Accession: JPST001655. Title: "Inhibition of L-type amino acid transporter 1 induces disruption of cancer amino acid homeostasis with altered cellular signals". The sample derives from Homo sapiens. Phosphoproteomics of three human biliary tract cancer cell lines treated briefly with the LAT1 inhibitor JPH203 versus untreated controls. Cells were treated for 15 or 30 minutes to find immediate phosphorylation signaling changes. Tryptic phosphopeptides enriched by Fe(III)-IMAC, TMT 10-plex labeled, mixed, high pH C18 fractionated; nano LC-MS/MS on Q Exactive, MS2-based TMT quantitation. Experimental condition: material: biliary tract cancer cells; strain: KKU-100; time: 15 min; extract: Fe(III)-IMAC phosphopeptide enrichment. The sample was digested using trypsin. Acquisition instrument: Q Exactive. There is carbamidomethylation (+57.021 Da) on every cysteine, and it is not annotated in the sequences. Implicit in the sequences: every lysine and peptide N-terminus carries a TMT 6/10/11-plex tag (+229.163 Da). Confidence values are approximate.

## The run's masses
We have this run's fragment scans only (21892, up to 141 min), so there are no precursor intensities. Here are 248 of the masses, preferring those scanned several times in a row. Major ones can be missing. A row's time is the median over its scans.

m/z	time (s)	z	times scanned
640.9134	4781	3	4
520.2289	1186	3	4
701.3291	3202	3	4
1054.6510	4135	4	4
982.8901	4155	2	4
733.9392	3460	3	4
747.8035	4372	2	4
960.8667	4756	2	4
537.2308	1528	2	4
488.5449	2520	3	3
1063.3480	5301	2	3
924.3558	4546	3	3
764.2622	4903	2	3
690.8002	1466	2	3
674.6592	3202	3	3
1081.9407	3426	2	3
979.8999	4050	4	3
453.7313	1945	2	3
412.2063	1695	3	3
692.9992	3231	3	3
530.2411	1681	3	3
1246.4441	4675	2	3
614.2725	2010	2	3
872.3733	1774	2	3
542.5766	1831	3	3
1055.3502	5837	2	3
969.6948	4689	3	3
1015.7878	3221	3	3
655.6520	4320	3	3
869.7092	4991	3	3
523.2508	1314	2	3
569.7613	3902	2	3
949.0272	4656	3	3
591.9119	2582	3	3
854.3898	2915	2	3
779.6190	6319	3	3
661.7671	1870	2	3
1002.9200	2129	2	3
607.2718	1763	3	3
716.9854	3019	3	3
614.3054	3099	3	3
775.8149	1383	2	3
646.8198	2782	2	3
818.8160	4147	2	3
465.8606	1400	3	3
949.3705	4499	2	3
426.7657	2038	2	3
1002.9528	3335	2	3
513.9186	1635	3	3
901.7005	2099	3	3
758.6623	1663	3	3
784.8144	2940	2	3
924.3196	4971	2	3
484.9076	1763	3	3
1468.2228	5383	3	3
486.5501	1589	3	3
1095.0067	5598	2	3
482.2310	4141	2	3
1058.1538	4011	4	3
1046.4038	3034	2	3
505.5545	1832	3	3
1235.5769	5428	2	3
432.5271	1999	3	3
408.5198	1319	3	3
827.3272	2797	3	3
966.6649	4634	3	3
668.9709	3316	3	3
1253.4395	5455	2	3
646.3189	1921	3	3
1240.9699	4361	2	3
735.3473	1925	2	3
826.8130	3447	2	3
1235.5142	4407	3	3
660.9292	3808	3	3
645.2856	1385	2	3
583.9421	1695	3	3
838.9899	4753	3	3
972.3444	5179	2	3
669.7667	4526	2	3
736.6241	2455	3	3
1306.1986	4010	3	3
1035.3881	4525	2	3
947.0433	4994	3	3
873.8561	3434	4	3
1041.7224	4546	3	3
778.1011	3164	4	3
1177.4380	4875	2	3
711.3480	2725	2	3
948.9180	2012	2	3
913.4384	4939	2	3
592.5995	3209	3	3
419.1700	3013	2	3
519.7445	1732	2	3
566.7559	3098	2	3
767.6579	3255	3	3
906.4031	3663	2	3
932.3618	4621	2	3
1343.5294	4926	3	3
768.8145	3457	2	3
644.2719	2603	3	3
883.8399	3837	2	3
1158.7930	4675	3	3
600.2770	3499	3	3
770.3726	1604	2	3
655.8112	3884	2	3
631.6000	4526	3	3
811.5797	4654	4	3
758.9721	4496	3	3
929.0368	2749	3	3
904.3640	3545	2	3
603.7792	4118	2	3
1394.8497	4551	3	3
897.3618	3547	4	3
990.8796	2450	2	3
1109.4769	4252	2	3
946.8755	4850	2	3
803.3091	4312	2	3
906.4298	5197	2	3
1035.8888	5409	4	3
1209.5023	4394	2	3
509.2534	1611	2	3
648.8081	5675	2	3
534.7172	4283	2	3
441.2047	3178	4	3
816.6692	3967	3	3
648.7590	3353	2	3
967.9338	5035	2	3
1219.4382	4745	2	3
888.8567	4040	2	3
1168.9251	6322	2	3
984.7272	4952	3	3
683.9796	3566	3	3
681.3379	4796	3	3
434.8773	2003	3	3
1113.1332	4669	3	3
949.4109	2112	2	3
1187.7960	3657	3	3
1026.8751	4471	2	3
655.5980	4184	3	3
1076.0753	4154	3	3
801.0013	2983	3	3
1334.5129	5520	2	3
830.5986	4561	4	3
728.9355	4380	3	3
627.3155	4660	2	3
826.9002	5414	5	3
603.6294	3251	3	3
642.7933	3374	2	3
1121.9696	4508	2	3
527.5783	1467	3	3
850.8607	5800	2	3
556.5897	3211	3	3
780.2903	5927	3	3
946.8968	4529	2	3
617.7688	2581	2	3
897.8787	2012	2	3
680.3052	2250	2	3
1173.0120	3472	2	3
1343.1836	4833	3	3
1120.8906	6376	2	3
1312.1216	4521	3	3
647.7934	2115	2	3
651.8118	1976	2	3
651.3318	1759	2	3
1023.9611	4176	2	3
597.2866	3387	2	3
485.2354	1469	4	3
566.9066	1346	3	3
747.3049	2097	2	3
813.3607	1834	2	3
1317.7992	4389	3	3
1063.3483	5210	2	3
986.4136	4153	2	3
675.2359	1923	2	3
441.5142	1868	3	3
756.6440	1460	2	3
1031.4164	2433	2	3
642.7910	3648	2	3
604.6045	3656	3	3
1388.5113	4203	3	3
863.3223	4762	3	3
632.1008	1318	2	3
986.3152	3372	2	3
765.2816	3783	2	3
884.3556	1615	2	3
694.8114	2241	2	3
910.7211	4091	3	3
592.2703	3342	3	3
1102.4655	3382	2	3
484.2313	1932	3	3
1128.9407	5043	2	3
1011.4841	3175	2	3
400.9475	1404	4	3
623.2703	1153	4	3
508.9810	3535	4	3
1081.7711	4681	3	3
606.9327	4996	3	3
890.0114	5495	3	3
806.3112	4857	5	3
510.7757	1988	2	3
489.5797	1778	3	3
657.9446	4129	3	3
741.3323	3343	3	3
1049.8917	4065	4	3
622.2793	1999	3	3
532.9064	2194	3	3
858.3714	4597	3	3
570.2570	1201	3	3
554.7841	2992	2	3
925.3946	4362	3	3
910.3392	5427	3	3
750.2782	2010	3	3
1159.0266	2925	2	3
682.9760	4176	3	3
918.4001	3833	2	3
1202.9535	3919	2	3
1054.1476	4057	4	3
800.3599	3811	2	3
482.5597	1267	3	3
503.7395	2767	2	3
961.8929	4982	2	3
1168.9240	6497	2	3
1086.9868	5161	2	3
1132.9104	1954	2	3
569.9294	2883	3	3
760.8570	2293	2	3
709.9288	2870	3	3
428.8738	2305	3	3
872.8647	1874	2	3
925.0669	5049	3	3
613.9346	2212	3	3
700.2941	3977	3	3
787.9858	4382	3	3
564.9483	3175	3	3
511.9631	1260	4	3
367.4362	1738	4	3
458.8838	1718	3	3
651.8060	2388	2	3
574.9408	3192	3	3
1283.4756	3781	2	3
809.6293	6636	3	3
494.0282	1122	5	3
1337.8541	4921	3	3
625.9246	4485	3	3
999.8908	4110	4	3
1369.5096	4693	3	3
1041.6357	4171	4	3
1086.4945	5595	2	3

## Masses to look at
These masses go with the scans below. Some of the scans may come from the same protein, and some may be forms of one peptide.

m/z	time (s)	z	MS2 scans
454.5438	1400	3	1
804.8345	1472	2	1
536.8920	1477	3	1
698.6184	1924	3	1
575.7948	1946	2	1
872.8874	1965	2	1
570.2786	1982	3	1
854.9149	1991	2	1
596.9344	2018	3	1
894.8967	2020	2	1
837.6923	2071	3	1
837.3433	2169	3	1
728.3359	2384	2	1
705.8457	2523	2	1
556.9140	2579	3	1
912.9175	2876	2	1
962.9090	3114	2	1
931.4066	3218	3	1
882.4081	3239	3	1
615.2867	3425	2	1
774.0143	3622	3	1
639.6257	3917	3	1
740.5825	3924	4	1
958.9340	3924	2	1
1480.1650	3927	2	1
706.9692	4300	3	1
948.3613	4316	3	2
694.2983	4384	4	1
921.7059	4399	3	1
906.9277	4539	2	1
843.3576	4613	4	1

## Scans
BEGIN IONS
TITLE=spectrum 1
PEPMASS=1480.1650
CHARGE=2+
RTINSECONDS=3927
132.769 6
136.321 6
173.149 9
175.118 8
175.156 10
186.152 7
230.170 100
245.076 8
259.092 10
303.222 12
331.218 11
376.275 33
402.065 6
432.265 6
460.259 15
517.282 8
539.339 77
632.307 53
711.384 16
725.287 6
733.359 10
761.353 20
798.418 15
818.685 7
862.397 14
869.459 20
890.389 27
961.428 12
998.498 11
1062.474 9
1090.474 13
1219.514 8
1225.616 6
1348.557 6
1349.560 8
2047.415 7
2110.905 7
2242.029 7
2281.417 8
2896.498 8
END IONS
Likeliest peptide: TEGDEEAEEEQEENLEASGDYK - 0.99
Marked peaks: 230.170 -> cleaved tag; 245.076 -> int(DE); 259.092 -> int(EE); 303.222 -> a1; 331.218 -> b1; 376.275 -> y1; 432.265 -> a2; 460.259 -> b2; 517.282 -> b3; 539.339 -> y2; 632.307 -> b4; 711.384 -> y4; 733.359 -> y11-H2O²⁺; 761.353 -> b5; 798.418 -> y5; 862.397 -> y13-NH3²⁺; 869.459 -> y6; 890.389 -> b6; 961.428 -> b7; 998.498 -> y7; 1062.474 -> a8; 1090.474 -> b8; 1219.514 -> b9; 1225.616 -> y9; 1348.557 -> b10; 1349.560 -> b10 13C

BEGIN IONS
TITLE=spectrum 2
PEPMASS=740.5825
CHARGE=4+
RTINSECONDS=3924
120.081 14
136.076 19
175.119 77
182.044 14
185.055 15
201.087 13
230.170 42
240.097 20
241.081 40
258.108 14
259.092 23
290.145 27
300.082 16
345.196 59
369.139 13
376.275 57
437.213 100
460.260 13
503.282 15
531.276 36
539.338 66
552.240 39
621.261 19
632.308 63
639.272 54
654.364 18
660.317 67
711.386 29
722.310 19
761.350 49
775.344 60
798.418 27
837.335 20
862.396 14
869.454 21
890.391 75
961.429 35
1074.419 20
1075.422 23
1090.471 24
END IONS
Same neutral mass as scan 1, at another charge and at about the same time. Recurring here: that scan's b6, b7, b8, y1, y2, y4, y5 and y6.
Likeliest peptide: TEGDEEAEEEQEENLEASGDYK - 0.99
Marked peaks: 136.076 -> Imm-Y; 230.170 -> cleaved tag; 376.275 -> y1; 460.260 -> b2; 539.338 -> y2; 632.308 -> b4; 654.364 -> y3; 711.386 -> y4; 761.350 -> b5; 798.418 -> y5; 862.396 -> y13-NH3²⁺; 869.454 -> y6; 890.391 -> b6; 961.429 -> b7; 1090.471 -> b8

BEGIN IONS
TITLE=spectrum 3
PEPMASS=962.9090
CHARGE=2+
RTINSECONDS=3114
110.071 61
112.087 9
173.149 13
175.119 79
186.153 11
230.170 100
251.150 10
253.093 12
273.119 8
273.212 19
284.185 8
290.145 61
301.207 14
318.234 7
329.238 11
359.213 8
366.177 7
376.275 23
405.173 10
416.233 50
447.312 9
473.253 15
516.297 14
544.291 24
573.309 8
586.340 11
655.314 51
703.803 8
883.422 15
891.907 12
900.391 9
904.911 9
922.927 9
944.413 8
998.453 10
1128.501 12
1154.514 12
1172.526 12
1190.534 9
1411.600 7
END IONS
Likeliest peptide: ADGATS[Phospho]DDLDLHDDR - 0.50; ADGAT[Phospho]SDDLDLHDDR - 0.45
Positional isomers that this scan does not fully resolve.
Marked peaks for the leading candidate: 110.071 -> Imm-H; 112.087 -> Imm-R-NH3; 175.119 -> y1; 230.170 -> cleaved tag; 251.150 -> int(LH); 253.093 -> int(HD); 273.119 -> y2-NH3; 273.212 -> a1; 290.145 -> y2; 301.207 -> b1; 366.177 -> int(DLH); 405.173 -> y3; 416.233 -> b2; 473.253 -> b3; 516.297 -> a4; 544.291 -> b4; 655.314 -> y5; 883.422 -> y7; 944.413 -> b8-H3PO4; 998.453 -> y8; 1172.526 -> b10-H3PO4; 1411.600 -> y13-H3PO4

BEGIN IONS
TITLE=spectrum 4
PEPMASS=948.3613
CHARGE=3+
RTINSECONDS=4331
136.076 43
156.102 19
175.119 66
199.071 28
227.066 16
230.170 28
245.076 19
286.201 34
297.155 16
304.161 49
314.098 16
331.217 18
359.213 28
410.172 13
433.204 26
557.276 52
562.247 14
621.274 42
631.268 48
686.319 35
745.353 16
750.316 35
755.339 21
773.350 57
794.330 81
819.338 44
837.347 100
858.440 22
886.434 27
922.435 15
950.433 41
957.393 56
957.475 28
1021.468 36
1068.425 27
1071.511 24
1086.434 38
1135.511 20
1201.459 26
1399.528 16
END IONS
Likeliest peptide: EM[Oxidation]DESLANLS[Phospho]EDEYYS[Phospho]EEER - 0.99
Marked peaks: 136.076 -> Imm-Y; 175.119 -> y1; 227.066 -> int(DE-H2O); 230.170 -> cleaved tag; 245.076 -> int(DE); 304.161 -> y2; 331.217 -> a1; 359.213 -> b1; 433.204 -> y3; 557.276 -> b3-CH4SO; 562.247 -> y4; 621.274 -> b3; 631.268 -> y5-H3PO4; 686.319 -> b4-CH4SO; 750.316 -> b4; 773.350 -> b5-CH4SO; 794.330 -> y6-H3PO4; 819.338 -> b5-H2O; 837.347 -> b5; 886.434 -> b6-CH4SO; 922.435 -> a6; 950.433 -> b6; 957.393 -> y7-H3PO4; 957.475 -> b7-CH4SO; 1021.468 -> b7; 1071.511 -> b8-CH4SO; 1086.434 -> y8-H3PO4; 1135.511 -> b8; 1201.459 -> y9-H3PO4

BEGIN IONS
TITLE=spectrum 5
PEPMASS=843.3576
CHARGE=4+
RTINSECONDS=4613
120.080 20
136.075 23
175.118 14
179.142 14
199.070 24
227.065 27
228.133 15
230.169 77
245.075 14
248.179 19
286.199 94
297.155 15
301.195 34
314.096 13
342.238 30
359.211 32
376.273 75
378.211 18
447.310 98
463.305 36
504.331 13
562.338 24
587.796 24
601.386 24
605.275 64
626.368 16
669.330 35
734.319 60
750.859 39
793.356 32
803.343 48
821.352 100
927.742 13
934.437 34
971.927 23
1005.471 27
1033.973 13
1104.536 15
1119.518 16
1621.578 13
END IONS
Likeliest peptide: EMDESLANLS[Phospho]EDEY[Phospho]YSEEERN[Deamidated]AK - 0.40; EMDESLANLS[Phospho]EDEYY[Phospho]SEEERNAK at M+1 - 0.10; EMDESLANLSEDEY[Phospho]YS[Phospho]EEERNAK at M+1 - 0.10; EMDESLANLSEDEYY[Phospho]S[Phospho]EEERNAK at M+1 - 0.10
Marked peaks for the leading candidate: 136.075 -> Imm-Y; 227.065 -> int(DE-H2O); 228.133 -> int(NL); 230.169 -> cleaved tag; 245.075 -> int(DE); 359.211 -> b1; 376.273 -> y1; 447.310 -> y2; 562.338 -> y3; 587.796 -> y8-H2O²⁺; 605.275 -> b3; 669.330 -> y9-H2O²⁺; 734.319 -> b4; 793.356 -> a5; 803.343 -> b5-H2O; 821.352 -> b5; 934.437 -> b6; 1005.471 -> b7; 1119.518 -> b8

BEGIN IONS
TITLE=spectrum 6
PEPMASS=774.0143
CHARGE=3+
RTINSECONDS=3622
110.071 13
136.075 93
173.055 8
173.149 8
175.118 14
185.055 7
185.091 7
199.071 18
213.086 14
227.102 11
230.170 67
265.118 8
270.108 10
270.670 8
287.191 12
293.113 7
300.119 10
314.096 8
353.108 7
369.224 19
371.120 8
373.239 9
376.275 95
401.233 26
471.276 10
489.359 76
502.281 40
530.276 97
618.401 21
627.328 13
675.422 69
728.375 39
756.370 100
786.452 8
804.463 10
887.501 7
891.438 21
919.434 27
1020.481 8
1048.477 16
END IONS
Likeliest peptide: GNEPEYEGDDT[Phospho]EGELK - 0.99
Marked peaks: 136.075 -> Imm-Y; 173.055 -> int(GD); 227.102 -> int(EP); 230.170 -> cleaved tag; 265.118 -> int(EY-CO); 287.191 -> b1; 293.113 -> int(EY); 373.239 -> a2; 376.275 -> y1; 401.233 -> b2; 489.359 -> y2; 502.281 -> a3; 530.276 -> b3; 618.401 -> y3; 627.328 -> b4; 675.422 -> y4; 728.375 -> a5; 756.370 -> b5; 786.452 -> y5-H2O; 804.463 -> y5; 887.501 -> y6-H3PO4; 891.438 -> a6; 919.434 -> b6; 1020.481 -> a7; 1048.477 -> b7

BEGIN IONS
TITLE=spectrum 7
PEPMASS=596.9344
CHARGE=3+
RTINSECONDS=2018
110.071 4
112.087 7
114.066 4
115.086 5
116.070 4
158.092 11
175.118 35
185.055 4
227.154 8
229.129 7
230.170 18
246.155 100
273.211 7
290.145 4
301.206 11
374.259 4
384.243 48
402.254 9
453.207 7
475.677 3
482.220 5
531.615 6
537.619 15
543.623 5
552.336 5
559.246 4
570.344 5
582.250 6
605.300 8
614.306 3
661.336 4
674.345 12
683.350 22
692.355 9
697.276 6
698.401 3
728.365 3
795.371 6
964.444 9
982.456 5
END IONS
Likeliest peptide: AT[Phospho]PAQTPRS[Phospho]EDAR - 0.55; AT[Phospho]PAQT[Phospho]PRSEDAR - 0.25; ATPAQT[Phospho]PRS[Phospho]EDAR - 0.20
Positional isomers that this scan does not fully resolve.
Marked peaks for the leading candidate: 112.087 -> Imm-R-NH3; 158.092 -> y1-NH3; 175.118 -> y1; 229.129 -> y2-NH3; 230.170 -> cleaved tag; 246.155 -> y2; 273.211 -> a1; 301.206 -> b1; 384.243 -> b2-H3PO4; 482.220 -> b2; 552.336 -> b4-H3PO4; 559.246 -> y5-H3PO4; 605.300 -> y11-H3PO4²⁺

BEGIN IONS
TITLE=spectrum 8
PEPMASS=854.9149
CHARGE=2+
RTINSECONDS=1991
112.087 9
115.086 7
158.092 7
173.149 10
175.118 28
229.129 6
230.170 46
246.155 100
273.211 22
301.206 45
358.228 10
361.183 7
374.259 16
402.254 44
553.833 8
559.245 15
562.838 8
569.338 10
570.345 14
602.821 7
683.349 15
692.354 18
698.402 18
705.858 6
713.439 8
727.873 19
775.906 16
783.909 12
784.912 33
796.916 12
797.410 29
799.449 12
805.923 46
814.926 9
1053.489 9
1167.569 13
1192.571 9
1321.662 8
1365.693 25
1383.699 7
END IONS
Likeliest peptide: ATPAQTPRS[Phospho]EDAR - 0.95
Marked peaks: 112.087 -> Imm-R-NH3; 158.092 -> y1-NH3; 175.118 -> y1; 229.129 -> y2-NH3; 230.170 -> cleaved tag; 246.155 -> y2; 273.211 -> a1; 301.206 -> b1; 361.183 -> y3; 374.259 -> a2; 402.254 -> b2; 559.245 -> y5-H3PO4; 570.345 -> b4; 683.349 -> b11-H3PO4²⁺; 698.402 -> b5; 799.449 -> b6; 805.923 -> precursor-H3PO4²⁺; 1365.693 -> b11-H3PO4

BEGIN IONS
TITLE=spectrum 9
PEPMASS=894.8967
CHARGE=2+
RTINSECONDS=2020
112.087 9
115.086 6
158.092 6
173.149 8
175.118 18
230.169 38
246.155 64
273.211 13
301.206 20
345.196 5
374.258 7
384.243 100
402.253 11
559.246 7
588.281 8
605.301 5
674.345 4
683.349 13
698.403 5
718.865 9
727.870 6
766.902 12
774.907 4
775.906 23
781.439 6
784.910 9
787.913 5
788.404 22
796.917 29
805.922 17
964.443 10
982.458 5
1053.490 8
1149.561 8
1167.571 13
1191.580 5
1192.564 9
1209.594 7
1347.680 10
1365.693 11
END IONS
Compared with scan 8, the neutral mass is about 79.96 Da heavier. Shared peaks include that scan's b1, y1 and y2.
Likeliest peptide: AT[Phospho]PAQTPRS[Phospho]EDAR - 0.55; ATPAQT[Phospho]PRS[Phospho]EDAR - 0.40
Positional isomers that this scan does not fully resolve.
Marked peaks for the leading candidate: 112.087 -> Imm-R-NH3; 158.092 -> y1-NH3; 175.118 -> y1; 230.169 -> cleaved tag; 246.155 -> y2; 273.211 -> a1; 301.206 -> b1; 384.243 -> b2-H3PO4; 559.246 -> y5-H3PO4; 605.301 -> y11-H3PO4²⁺; 781.439 -> b6-H3PO4; 1209.594 -> y11-H3PO4

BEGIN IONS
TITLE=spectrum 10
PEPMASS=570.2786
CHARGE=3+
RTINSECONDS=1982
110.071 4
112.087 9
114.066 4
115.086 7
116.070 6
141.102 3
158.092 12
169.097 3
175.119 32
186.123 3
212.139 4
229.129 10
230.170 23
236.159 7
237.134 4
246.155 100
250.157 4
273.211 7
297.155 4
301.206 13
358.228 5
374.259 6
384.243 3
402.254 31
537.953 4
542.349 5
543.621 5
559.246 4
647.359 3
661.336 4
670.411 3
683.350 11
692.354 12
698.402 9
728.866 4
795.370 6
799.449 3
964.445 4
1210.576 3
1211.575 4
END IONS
Same neutral mass as scan 8, at another charge and at about the same time. Recurring here: scan 8's b1, b2, b5, b6, y1 and y2.
Likeliest peptide: ATPAQTPRS[Phospho]EDAR - 0.95
Marked peaks: 112.087 -> Imm-R-NH3; 141.102 -> int(PA-CO); 158.092 -> y1-NH3; 169.097 -> int(PA); 175.119 -> y1; 229.129 -> y2-NH3; 230.170 -> cleaved tag; 246.155 -> y2; 273.211 -> a1; 297.155 -> int(PAQ); 301.206 -> b1; 374.259 -> a2; 384.243 -> b2-H2O; 402.254 -> b2; 559.246 -> y5-H3PO4; 670.411 -> a5; 683.350 -> b11-H3PO4²⁺; 698.402 -> b5; 799.449 -> b6

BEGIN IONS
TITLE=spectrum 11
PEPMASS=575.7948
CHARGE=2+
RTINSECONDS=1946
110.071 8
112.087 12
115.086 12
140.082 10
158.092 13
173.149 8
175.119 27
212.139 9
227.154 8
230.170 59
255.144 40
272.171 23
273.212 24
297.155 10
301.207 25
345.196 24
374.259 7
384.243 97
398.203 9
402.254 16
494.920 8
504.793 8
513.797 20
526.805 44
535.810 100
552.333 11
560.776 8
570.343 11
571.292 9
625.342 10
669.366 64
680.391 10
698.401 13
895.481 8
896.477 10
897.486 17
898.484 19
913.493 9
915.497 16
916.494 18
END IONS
Likeliest peptide: AT[Phospho]PAQTPR - 0.90; ATPAQT[Phospho]PR - 0.05
Positional isomers that this scan does not fully resolve.
Marked peaks for the leading candidate: 112.087 -> Imm-R-NH3; 158.092 -> y1-NH3; 175.119 -> y1; 230.170 -> cleaved tag; 255.144 -> y2-NH3; 272.171 -> y2; 273.212 -> a1; 297.155 -> int(PAQ); 301.207 -> b1; 384.243 -> b2-H3PO4; 398.203 -> int(PAQT); 526.805 -> precursor-H3PO4²⁺; 552.333 -> b4-H3PO4; 669.366 -> y6; 680.391 -> b5-H3PO4

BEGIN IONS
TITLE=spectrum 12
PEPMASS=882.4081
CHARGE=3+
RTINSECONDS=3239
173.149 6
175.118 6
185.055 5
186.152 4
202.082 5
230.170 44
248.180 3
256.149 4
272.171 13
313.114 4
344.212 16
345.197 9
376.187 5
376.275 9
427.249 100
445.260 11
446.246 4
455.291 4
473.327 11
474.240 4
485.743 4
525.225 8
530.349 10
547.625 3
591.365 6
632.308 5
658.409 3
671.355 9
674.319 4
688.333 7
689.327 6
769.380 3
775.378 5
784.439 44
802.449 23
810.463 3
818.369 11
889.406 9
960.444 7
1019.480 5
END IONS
Likeliest peptide: SEGEGEAASADDGSLNTS[Phospho]GAGPK - 0.30; SEGEGEAASADDGSLNT[Phospho]SGAGPK - 0.25; SEGEGEAAS[Phospho]ADDGSLNTSGAGPK - 0.20; SEGEGEAASADDGS[Phospho]LNTSGAGPK - 0.15
Positional isomers that this scan does not fully resolve.
Marked peaks for the leading candidate: 230.170 -> cleaved tag; 376.275 -> y1; 446.246 -> b2; 473.327 -> y2; 530.349 -> y3; 632.308 -> b4; 658.409 -> y5; 689.327 -> b5; 818.369 -> b6; 889.406 -> b7; 960.444 -> b8

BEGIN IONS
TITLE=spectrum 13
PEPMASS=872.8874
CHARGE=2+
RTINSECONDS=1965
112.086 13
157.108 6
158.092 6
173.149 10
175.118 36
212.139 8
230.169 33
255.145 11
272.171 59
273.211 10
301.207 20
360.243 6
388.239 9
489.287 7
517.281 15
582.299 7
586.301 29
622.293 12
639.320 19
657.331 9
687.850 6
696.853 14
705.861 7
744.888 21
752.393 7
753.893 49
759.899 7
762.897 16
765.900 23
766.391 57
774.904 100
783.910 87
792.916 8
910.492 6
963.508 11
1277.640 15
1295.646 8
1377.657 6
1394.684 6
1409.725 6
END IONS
Likeliest peptide: ASES[Phospho]PARGPSGS[Phospho]PR - 0.85; ASES[Phospho]PARGPS[Phospho]GSPR - 0.10
Positional isomers that this scan does not fully resolve.
Marked peaks for the leading candidate: 112.086 -> Imm-R-NH3; 157.108 -> y1-H2O; 158.092 -> y1-NH3; 175.118 -> y1; 230.169 -> cleaved tag; 255.145 -> y2-NH3; 272.171 -> y2; 273.211 -> a1; 301.207 -> b1; 360.243 -> a2; 388.239 -> b2; 489.287 -> a3; 517.281 -> b3; 582.299 -> y6-H3PO4; 586.301 -> b4-H3PO4; 639.320 -> y7-H3PO4; 910.492 -> b7-H3PO4; 963.508 -> y10-H3PO4

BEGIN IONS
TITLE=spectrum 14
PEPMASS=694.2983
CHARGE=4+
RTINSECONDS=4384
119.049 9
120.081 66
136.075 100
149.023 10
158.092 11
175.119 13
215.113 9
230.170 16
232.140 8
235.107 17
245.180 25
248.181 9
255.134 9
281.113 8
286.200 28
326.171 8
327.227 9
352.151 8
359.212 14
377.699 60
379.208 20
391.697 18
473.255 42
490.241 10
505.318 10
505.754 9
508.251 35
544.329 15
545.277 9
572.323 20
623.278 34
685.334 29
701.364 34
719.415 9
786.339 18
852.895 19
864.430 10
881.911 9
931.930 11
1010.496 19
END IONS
Likeliest peptide: ENVEYIEREES[Phospho]DGEYDEFGR - 0.98
Marked peaks: 120.081 -> Imm-F; 136.075 -> Imm-Y; 158.092 -> y1-NH3; 175.119 -> y1; 215.113 -> y2-NH3; 230.170 -> cleaved tag; 232.140 -> y2; 359.212 -> b1; 379.208 -> y3; 473.255 -> b2; 490.241 -> y4-H2O; 508.251 -> y4; 544.329 -> a3; 572.323 -> b3; 623.278 -> y5; 701.364 -> b4; 786.339 -> y6; 852.895 -> b12-H3PO4²⁺; 864.430 -> b5

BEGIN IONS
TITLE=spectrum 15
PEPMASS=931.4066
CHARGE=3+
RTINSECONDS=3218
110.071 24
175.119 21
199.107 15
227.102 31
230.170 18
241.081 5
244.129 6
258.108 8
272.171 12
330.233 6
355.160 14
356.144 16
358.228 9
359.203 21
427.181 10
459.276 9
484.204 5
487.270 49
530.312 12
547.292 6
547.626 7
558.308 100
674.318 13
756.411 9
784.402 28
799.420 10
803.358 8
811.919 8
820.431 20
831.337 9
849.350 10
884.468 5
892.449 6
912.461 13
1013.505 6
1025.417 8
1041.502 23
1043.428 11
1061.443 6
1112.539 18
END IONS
Likeliest peptide: GAEAPEQEAPEEALGHSSCSS[Phospho]PSR - 0.50; GAEAPEQEAPEEALGHS[Phospho]SCSSPSR - 0.15; GAEAPEQEAPEEALGHSS[Phospho]CSSPSR - 0.10; GAEAPEQEAPEEALGHSSCS[Phospho]SPSR - 0.10
Positional isomers that this scan does not fully resolve.
Marked peaks for the leading candidate: 110.071 -> Imm-H; 175.119 -> y1; 199.107 -> int(PE-CO); 227.102 -> int(PE); 230.170 -> cleaved tag; 258.108 -> int(EQ); 330.233 -> a2; 355.160 -> int(PEQ); 356.144 -> int(PEE); 358.228 -> b2; 359.203 -> y3; 427.181 -> int(EAPE); 459.276 -> a3; 484.204 -> int(PEQE); 487.270 -> b3; 530.312 -> a4; 558.308 -> b4; 756.411 -> a6; 784.402 -> b6; 849.350 -> y8-H3PO4; 884.468 -> a7; 912.461 -> b7; 1013.505 -> a8; 1041.502 -> b8; 1043.428 -> y10-H3PO4; 1112.539 -> b9

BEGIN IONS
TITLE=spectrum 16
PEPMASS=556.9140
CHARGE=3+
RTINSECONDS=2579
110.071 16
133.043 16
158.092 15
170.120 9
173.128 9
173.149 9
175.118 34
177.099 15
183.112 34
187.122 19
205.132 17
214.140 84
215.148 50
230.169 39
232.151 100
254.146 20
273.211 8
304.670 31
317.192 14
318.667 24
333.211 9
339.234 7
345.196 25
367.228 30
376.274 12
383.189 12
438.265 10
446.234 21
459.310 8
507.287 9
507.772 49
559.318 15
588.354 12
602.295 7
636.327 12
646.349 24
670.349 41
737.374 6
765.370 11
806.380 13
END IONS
Likeliest peptide: HAS[Phospho]EECSLEAAR - 0.99
Marked peaks: 110.071 -> Imm-H; 133.043 -> Imm-C(cam); 158.092 -> y1-NH3; 175.118 -> y1; 230.169 -> cleaved tag; 254.146 -> b3-H3PO4²⁺; 317.192 -> y3; 318.667 -> b4-H3PO4²⁺; 339.234 -> a1; 367.228 -> b1; 383.189 -> b5-H3PO4²⁺; 438.265 -> b2; 446.234 -> y4; 507.287 -> b3-H3PO4; 559.318 -> y5; 636.327 -> b4-H3PO4; 646.349 -> y6; 765.370 -> b5-H3PO4; 806.380 -> y7

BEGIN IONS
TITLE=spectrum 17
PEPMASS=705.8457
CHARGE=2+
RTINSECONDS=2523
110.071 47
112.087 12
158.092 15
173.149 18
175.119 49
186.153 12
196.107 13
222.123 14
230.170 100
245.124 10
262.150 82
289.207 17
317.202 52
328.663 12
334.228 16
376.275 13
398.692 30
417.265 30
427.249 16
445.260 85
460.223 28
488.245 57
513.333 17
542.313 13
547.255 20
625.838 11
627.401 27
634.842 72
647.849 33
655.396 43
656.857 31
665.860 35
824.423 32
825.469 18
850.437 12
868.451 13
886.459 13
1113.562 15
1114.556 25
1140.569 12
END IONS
Likeliest peptide: SQPLTS[Phospho]PESR - 0.95
Marked peaks: 112.087 -> Imm-R-NH3; 158.092 -> y1-NH3; 175.119 -> y1; 230.170 -> cleaved tag; 245.124 -> y2-NH3; 262.150 -> y2; 289.207 -> a1; 317.202 -> b1; 417.265 -> a2; 427.249 -> b2-H2O; 445.260 -> b2; 488.245 -> y4; 542.313 -> b3; 627.401 -> a4; 655.396 -> b4; 656.857 -> precursor-H3PO4²⁺; 825.469 -> b6-H3PO4; 868.451 -> y8-H3PO4

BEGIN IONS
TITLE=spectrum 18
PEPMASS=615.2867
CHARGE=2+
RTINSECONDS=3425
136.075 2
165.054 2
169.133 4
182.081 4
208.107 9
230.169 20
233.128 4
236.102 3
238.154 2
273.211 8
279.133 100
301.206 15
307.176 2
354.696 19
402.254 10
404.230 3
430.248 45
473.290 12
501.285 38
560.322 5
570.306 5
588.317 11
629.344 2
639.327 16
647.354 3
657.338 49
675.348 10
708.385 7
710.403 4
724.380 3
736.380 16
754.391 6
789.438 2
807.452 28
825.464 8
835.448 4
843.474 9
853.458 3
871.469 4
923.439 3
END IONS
Likeliest peptide: AEASS[Phospho]PVPY - 0.98
Marked peaks: 136.075 -> Imm-Y; 182.081 -> y1; 230.169 -> cleaved tag; 273.211 -> a1; 279.133 -> y2; 301.206 -> b1; 402.254 -> a2; 430.248 -> b2; 473.290 -> a3; 501.285 -> b3; 560.322 -> a4; 570.306 -> b4-H2O; 588.317 -> b4; 657.338 -> b5-H3PO4; 754.391 -> b6-H3PO4; 853.458 -> b7-H3PO4

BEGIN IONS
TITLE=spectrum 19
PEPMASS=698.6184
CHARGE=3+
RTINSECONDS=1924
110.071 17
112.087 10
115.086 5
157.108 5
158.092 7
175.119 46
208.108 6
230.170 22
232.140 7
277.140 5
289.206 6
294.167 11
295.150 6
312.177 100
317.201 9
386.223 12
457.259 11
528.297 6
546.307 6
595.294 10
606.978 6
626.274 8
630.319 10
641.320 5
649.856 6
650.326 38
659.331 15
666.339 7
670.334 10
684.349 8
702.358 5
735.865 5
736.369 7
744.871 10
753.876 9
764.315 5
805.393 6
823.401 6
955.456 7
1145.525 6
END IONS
Likeliest peptide: SS[Phospho]AASS[Phospho]PAAGRS[Phospho]PADHR - 0.50; SS[Phospho]AAS[Phospho]SPAAGRS[Phospho]PADHR - 0.20; SS[Phospho]AAS[Phospho]S[Phospho]PAAGRSPADHR - 0.15
Positional isomers that this scan does not fully resolve.
Marked peaks for the leading candidate: 110.071 -> Imm-H; 112.087 -> Imm-R-NH3; 157.108 -> y1-H2O; 158.092 -> y1-NH3; 175.119 -> y1; 230.170 -> cleaved tag; 289.206 -> a1; 294.167 -> y2-H2O; 295.150 -> y2-NH3; 312.177 -> y2; 317.201 -> b1; 386.223 -> b2-H3PO4; 457.259 -> b3-H3PO4; 528.297 -> b4-H3PO4; 595.294 -> y5; 626.274 -> b4

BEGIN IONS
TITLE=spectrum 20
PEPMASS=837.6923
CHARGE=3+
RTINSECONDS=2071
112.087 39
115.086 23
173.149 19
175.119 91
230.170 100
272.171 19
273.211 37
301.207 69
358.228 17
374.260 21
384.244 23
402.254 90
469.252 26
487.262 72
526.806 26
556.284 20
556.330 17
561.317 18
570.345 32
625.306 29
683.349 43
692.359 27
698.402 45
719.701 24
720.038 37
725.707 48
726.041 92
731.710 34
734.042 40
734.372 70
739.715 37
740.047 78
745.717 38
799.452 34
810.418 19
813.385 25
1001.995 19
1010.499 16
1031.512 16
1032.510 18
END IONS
Compared with scan 8, this peptide measures about 802.24 Da heavier. The peaks in common include scan 8's b1, b2, b4, b5, b6 and y1.
Likeliest peptide: ATPAQTPRS[Phospho]EDARS[Phospho]S[Phospho]PSQR - 0.95
Marked peaks: 112.087 -> Imm-R-NH3; 175.119 -> y1; 230.170 -> cleaved tag; 273.211 -> a1; 301.207 -> b1; 374.260 -> a2; 384.244 -> b2-H2O; 402.254 -> b2; 469.252 -> y4-H2O; 487.262 -> y4; 526.806 -> b8²⁺; 556.284 -> y5-H3PO4; 561.317 -> b9-H3PO4²⁺; 570.345 -> b4; 683.349 -> b11-H3PO4²⁺; 698.402 -> b5; 799.452 -> b6

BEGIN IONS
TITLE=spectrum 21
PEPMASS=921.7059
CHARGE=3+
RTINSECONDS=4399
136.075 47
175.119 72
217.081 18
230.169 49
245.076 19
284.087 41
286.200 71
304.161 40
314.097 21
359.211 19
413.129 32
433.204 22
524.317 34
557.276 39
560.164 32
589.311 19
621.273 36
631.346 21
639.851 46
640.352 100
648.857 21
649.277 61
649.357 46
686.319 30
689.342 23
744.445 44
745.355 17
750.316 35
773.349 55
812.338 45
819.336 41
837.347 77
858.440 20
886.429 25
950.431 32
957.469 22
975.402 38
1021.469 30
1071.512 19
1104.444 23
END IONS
Compared with scan 4, this peptide measures about 79.97 Da lighter. Recurring here: scan 4's b3, b4, b5, b6, b7, y1, y2 and y3.
Likeliest peptide: EM[Oxidation]DESLANLS[Phospho]EDEYYSEEER - 0.99
Marked peaks: 136.075 -> Imm-Y; 175.119 -> y1; 217.081 -> int(ES); 230.169 -> cleaved tag; 245.076 -> int(DE); 304.161 -> y2; 359.211 -> b1; 433.204 -> y3; 557.276 -> b3-CH4SO; 621.273 -> b3; 649.277 -> y5; 686.319 -> b4-CH4SO; 750.316 -> b4; 773.349 -> b5-CH4SO; 812.338 -> y6; 819.336 -> b5-H2O; 837.347 -> b5; 886.429 -> b6-CH4SO; 950.431 -> b6; 957.469 -> b7-CH4SO; 975.402 -> y7; 1021.469 -> b7; 1071.512 -> b8-CH4SO; 1104.444 -> y8

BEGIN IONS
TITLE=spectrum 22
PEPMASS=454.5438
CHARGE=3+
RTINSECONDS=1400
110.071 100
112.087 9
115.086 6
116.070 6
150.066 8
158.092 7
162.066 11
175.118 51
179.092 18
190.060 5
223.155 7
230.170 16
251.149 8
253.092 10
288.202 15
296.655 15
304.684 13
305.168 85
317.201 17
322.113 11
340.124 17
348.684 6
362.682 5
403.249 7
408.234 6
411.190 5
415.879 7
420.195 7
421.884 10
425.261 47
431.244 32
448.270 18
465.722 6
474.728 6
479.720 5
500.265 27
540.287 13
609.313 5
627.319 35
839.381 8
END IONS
Likeliest peptide: SNS[Phospho]HSDHIR - 0.99
Marked peaks: 110.071 -> Imm-H; 112.087 -> Imm-R-NH3; 158.092 -> y1-NH3; 175.118 -> y1; 223.155 -> int(HI-CO); 230.170 -> cleaved tag; 251.149 -> int(HI); 253.092 -> int(DH); 288.202 -> y2; 317.201 -> b1; 322.113 -> int(HSD-H2O); 340.124 -> int(HSD); 362.682 -> b5-H3PO4²⁺; 403.249 -> a2; 408.234 -> y3-NH3; 420.195 -> b6-H3PO4²⁺; 421.884 -> precursor-H3PO4³⁺; 425.261 -> y3; 431.244 -> b2; 500.265 -> b3-H3PO4; 540.287 -> y4; 609.313 -> y5-H2O; 627.319 -> y5; 839.381 -> b6-H3PO4

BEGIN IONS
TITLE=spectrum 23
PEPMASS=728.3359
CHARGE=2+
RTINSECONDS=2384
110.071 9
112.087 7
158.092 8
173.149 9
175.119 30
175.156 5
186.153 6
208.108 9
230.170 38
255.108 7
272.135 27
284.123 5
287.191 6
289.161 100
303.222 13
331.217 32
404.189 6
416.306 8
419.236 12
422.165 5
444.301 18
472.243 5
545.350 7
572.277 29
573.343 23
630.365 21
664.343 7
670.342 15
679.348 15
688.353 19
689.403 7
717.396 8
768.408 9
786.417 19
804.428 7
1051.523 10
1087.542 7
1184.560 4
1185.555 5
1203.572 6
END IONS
Likeliest peptide: TIEGSS[Phospho]PADNR - 0.98
Marked peaks: 112.087 -> Imm-R-NH3; 158.092 -> y1-NH3; 175.119 -> y1; 230.170 -> cleaved tag; 272.135 -> y2-NH3; 284.123 -> int(PAD); 289.161 -> y2; 303.222 -> a1; 331.217 -> b1; 404.189 -> y3; 416.306 -> a2; 444.301 -> b2; 545.350 -> a3; 572.277 -> y5; 573.343 -> b3; 630.365 -> b4; 679.348 -> precursor-H3PO4²⁺; 689.403 -> a5; 717.396 -> b5; 786.417 -> b6-H3PO4

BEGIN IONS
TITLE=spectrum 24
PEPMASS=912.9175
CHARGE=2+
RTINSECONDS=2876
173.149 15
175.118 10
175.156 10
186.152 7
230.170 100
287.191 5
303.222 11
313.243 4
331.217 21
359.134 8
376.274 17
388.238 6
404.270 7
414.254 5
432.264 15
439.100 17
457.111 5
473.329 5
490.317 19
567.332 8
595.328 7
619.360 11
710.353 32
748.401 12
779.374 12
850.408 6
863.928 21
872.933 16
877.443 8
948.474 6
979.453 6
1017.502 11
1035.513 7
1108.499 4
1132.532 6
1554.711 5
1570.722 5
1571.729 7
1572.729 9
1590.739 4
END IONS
Likeliest peptide: TTYDS[Phospho]AEEENK - 0.99
Marked peaks: 230.170 -> cleaved tag; 303.222 -> a1; 331.217 -> b1; 376.274 -> y1; 404.270 -> a2; 414.254 -> b2-H2O; 432.264 -> b2; 490.317 -> y2; 567.332 -> a3; 595.328 -> b3; 619.360 -> y3; 710.353 -> b4; 748.401 -> y4; 779.374 -> b5-H3PO4; 850.408 -> b6-H3PO4; 863.928 -> precursor-H3PO4²⁺; 877.443 -> y5; 948.474 -> y6; 979.453 -> b7-H3PO4; 1017.502 -> y7-H3PO4; 1108.499 -> b8-H3PO4; 1132.532 -> y8-H3PO4

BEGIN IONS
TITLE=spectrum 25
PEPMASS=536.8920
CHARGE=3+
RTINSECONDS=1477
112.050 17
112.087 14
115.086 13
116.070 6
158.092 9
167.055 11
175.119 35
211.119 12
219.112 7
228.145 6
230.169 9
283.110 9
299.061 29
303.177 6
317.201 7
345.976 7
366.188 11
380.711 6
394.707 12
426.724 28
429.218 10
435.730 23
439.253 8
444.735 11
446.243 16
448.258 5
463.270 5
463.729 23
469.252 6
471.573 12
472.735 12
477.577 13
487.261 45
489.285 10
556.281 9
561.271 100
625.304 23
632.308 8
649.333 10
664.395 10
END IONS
Likeliest peptide: SEDARS[Phospho]S[Phospho]PSQR - 0.95
Marked peaks: 112.087 -> Imm-R-NH3; 158.092 -> y1-NH3; 175.119 -> y1; 228.145 -> int(AR); 230.169 -> cleaved tag; 303.177 -> y2; 317.201 -> b1; 394.707 -> b5²⁺; 429.218 -> b6-H3PO4²⁺; 446.243 -> b2; 469.252 -> y4-H2O; 487.261 -> y4; 556.281 -> y5-H3PO4; 561.271 -> b3; 632.308 -> b4

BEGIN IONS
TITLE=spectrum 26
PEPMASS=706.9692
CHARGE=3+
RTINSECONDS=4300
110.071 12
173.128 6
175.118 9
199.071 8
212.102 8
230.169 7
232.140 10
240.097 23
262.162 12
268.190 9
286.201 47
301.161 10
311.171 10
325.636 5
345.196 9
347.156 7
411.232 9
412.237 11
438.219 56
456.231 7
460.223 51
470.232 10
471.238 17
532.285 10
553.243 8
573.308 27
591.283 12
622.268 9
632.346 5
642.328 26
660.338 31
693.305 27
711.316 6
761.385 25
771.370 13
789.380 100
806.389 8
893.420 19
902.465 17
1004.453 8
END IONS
Likeliest peptide: DDISEIQSLAS[Phospho]DHS[Phospho]GR - 0.60; DDISEIQS[Phospho]LASDHS[Phospho]GR - 0.40
Positional isomers that this scan does not fully resolve.
Marked peaks for the leading candidate: 110.071 -> Imm-H; 175.118 -> y1; 230.169 -> cleaved tag; 232.140 -> y2; 301.161 -> y3-H3PO4; 345.196 -> b1; 438.219 -> y4-H3PO4; 460.223 -> b2; 553.243 -> y5-H3PO4; 573.308 -> b3; 632.346 -> a4; 642.328 -> b4-H2O; 660.338 -> b4; 761.385 -> a5; 771.370 -> b5-H2O; 789.380 -> b5; 902.465 -> b6

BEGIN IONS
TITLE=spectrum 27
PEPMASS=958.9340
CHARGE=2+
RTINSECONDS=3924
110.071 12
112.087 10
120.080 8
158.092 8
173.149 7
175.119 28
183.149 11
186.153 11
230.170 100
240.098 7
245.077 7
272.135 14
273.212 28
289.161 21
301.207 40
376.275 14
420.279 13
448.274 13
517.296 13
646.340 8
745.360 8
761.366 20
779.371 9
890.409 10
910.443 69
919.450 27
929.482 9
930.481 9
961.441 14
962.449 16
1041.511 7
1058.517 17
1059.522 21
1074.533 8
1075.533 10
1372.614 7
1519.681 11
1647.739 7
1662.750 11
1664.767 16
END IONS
Likeliest peptide: AFS[Phospho]EDEALAQQENR - 0.99
Marked peaks: 112.087 -> Imm-R-NH3; 120.080 -> Imm-F; 158.092 -> y1-NH3; 175.119 -> y1; 230.170 -> cleaved tag; 245.077 -> int(ED); 272.135 -> y2-NH3; 273.212 -> a1; 289.161 -> y2; 301.207 -> b1; 420.279 -> a2; 448.274 -> b2; 517.296 -> b3-H3PO4; 646.340 -> b4-H3PO4; 745.360 -> y6; 761.366 -> b5-H3PO4; 890.409 -> b6-H3PO4; 929.482 -> y8; 930.481 -> y8 13C; 961.441 -> b7-H3PO4; 962.449 -> b7-H3PO4 13C; 1058.517 -> y9; 1059.522 -> y9 13C; 1074.533 -> b8-H3PO4; 1075.533 -> b8-H3PO4 13C

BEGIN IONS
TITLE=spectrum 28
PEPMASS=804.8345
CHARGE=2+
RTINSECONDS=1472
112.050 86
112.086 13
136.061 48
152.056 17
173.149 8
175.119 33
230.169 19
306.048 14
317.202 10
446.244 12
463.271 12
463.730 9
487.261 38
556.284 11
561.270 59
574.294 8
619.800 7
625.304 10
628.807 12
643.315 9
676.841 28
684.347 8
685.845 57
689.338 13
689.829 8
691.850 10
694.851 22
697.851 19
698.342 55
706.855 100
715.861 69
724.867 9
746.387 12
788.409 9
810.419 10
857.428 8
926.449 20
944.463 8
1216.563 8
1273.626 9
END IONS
The same neutral mass as scan 25, in a different charge state and at about the same time. The peaks in common include scan 25's b1, b2, b3, y1 and y4.
Likeliest peptide: SEDARS[Phospho]S[Phospho]PSQR - 0.80; SEDARS[Phospho]SPS[Phospho]QR - 0.15
Positional isomers that this scan does not fully resolve.
Marked peaks for the leading candidate: 112.086 -> Imm-R-NH3; 175.119 -> y1; 230.169 -> cleaved tag; 317.202 -> b1; 446.244 -> b2; 487.261 -> y4; 556.284 -> y5-H3PO4; 561.270 -> b3; 788.409 -> b5; 857.428 -> b6-H3PO4

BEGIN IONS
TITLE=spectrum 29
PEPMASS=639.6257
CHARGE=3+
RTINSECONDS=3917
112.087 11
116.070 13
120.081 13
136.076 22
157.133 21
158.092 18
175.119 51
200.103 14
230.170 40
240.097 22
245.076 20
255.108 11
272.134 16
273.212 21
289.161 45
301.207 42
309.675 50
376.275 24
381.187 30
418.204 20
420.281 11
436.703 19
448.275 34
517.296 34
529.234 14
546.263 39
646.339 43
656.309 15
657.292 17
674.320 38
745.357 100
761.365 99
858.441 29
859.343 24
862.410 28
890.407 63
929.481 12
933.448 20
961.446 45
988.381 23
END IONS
Same neutral mass as scan 27, at another charge and at about the same time. Recurring here: scan 27's b1, b2, y1, y2, y6 and y8.
Likeliest peptide: AFS[Phospho]EDEALAQQENR - 0.99
Marked peaks: 112.087 -> Imm-R-NH3; 120.081 -> Imm-F; 158.092 -> y1-NH3; 175.119 -> y1; 200.103 -> int(AQ); 230.170 -> cleaved tag; 245.076 -> int(ED); 272.134 -> y2-NH3; 273.212 -> a1; 289.161 -> y2; 301.207 -> b1; 418.204 -> y3; 420.281 -> a2; 448.275 -> b2; 517.296 -> b3-H3PO4; 529.234 -> y4-NH3; 546.263 -> y4; 646.339 -> b4-H3PO4; 656.309 -> y5-H2O; 657.292 -> y5-NH3; 674.320 -> y5; 745.357 -> y6; 761.365 -> b5-H3PO4; 858.441 -> y7; 859.343 -> b5; 890.407 -> b6-H3PO4; 929.481 -> y8; 961.446 -> b7-H3PO4; 988.381 -> b6

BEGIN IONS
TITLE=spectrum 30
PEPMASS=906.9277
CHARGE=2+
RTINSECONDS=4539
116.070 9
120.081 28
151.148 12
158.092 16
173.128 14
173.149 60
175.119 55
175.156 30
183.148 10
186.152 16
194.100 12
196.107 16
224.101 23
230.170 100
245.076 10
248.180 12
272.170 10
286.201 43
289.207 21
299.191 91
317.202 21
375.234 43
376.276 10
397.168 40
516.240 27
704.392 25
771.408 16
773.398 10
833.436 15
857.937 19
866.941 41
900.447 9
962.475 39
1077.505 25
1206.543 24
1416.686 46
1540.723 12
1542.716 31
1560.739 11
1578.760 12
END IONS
Likeliest peptide: S[Phospho]PLEDEESLESIR - 0.99
Marked peaks: 158.092 -> y1-NH3; 175.119 -> y1; 230.170 -> cleaved tag; 375.234 -> y3; 397.168 -> b1; 704.392 -> y6; 833.436 -> y7; 857.937 -> precursor-H3PO4²⁺; 962.475 -> y8; 1077.505 -> y9; 1206.543 -> y10; 1416.686 -> y12

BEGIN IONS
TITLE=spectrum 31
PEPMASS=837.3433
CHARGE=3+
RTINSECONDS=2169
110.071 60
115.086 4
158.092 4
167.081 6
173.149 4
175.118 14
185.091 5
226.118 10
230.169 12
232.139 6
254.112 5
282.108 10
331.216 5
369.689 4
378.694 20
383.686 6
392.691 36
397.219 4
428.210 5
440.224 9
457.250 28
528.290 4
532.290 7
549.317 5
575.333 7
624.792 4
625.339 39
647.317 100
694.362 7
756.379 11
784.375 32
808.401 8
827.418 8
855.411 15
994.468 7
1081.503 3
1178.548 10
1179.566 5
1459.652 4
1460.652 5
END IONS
Likeliest peptide: TSGGDHAPDS[Phospho]PSGENS[Phospho]PAPQGR - 0.99
Marked peaks: 110.071 -> Imm-H; 158.092 -> y1-NH3; 167.081 -> int(PS-H2O); 175.118 -> y1; 185.091 -> int(PS); 226.118 -> int(PQ); 230.169 -> cleaved tag; 232.139 -> y2; 331.216 -> b1; 383.686 -> b6-H2O²⁺; 392.691 -> b6²⁺; 428.210 -> b7²⁺; 440.224 -> y4-NH3; 457.250 -> y4; 528.290 -> y5; 532.290 -> b4; 625.339 -> y6; 647.317 -> b5; 694.362 -> y7-H3PO4; 756.379 -> a6; 784.375 -> b6; 808.401 -> y8-H3PO4; 827.418 -> a7; 855.411 -> b7; 994.468 -> y10-H3PO4; 1081.503 -> y11-H3PO4; 1178.548 -> y12-H3PO4

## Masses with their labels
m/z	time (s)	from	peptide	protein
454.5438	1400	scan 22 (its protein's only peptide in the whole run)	SNS[Phospho]HSDHIR	C16orf87 (rests on one peptide)
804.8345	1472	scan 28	SEDARS[Phospho]S[Phospho]PSQR (site uncertain)	MCM4
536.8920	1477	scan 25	SEDARS[Phospho]S[Phospho]PSQR	MCM4
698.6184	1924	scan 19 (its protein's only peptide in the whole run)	SS[Phospho]AASS[Phospho]PAAGRS[Phospho]PADHR (site uncertain)	SOX4 (rests on one peptide)
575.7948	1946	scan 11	AT[Phospho]PAQTPR (site uncertain)	MCM4
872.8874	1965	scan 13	ASES[Phospho]PARGPSGS[Phospho]PR (site uncertain)	DYNC1LI2
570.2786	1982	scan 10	ATPAQTPRS[Phospho]EDAR	MCM4
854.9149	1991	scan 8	ATPAQTPRS[Phospho]EDAR	MCM4
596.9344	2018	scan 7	AT[Phospho]PAQTPRS[Phospho]EDAR (site uncertain)	MCM4
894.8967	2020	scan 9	AT[Phospho]PAQTPRS[Phospho]EDAR (site uncertain)	MCM4
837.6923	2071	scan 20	ATPAQTPRS[Phospho]EDARS[Phospho]S[Phospho]PSQR	MCM4
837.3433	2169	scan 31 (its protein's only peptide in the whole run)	TSGGDHAPDS[Phospho]PSGENS[Phospho]PAPQGR	MUS81 (rests on one peptide)
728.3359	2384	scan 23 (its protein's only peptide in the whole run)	TIEGSS[Phospho]PADNR	MTMR6 (rests on one peptide)
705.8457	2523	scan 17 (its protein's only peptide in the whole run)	SQPLTS[Phospho]PESR	UTRN (rests on one peptide)
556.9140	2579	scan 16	HAS[Phospho]EECSLEAAR	SLX4
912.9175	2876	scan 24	TTYDS[Phospho]AEEENK	CLSPN
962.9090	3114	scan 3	ADGATS[Phospho]DDLDLHDDR (site uncertain)	TJP1
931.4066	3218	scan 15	GAEAPEQEAPEEALGHSSCSS[Phospho]PSR (site uncertain)	SLX4
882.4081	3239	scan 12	SEGEGEAASADDGSLNTS[Phospho]GAGPK (site uncertain)	BABAM1
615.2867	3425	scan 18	AEASS[Phospho]PVPY	TJP1
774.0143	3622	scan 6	GNEPEYEGDDT[Phospho]EGELK	MAP3K4
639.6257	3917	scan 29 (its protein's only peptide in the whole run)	AFS[Phospho]EDEALAQQENR	ARHGAP39 (rests on one peptide)
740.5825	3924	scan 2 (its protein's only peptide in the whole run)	TEGDEEAEEEQEENLEASGDYK	XRCC6 (rests on one peptide)
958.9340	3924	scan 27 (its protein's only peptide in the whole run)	AFS[Phospho]EDEALAQQENR	ARHGAP39 (rests on one peptide)
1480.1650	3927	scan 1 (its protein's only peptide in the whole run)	TEGDEEAEEEQEENLEASGDYK	XRCC6 (rests on one peptide)
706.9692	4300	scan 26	DDISEIQSLAS[Phospho]DHS[Phospho]GR (site uncertain)	TJP1
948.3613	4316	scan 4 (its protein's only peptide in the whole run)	EM[Oxidation]DESLANLS[Phospho]EDEYYS[Phospho]EEER	KDM1A (rests on one peptide)
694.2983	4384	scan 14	ENVEYIEREES[Phospho]DGEYDEFGR	ZRANB2
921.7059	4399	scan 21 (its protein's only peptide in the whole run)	EM[Oxidation]DESLANLS[Phospho]EDEYYSEEER	KDM1A (rests on one peptide)
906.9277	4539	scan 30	S[Phospho]PLEDEESLESIR	CLSPN
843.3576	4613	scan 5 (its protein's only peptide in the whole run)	EMDESLANLS[Phospho]EDEY[Phospho]YSEEERN[Deamidated]AK (only a guess)	KDM1A, if the peptide is right (rests on one peptide)

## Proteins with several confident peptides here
- Scans 3, 18 and 26: 3 peptides of Tight junction protein 1 (TJP1, Q07157). These scans cover residues 287-302, 805-819 and 923-931 of its 1748 residues.
- Scans 7, 8, 9, 10, 11, 20, 25 and 28: 4 peptides of DNA replication licensing factor MCM4 (MCM4, P33991). These scans cover residues 18-36 of its 863 residues.
- Scans 15 and 16: 2 peptides of Structure-specific endonuclease subunit SLX4 (SLX4, Q8IY92). These scans cover residues 226-237 and 940-963 of its 1834 residues.
- Scans 24 and 30: 2 peptides of Claspin (CLSPN, Q9HAW4). These scans cover residues 79-89 and 225-237 of its 1339 residues.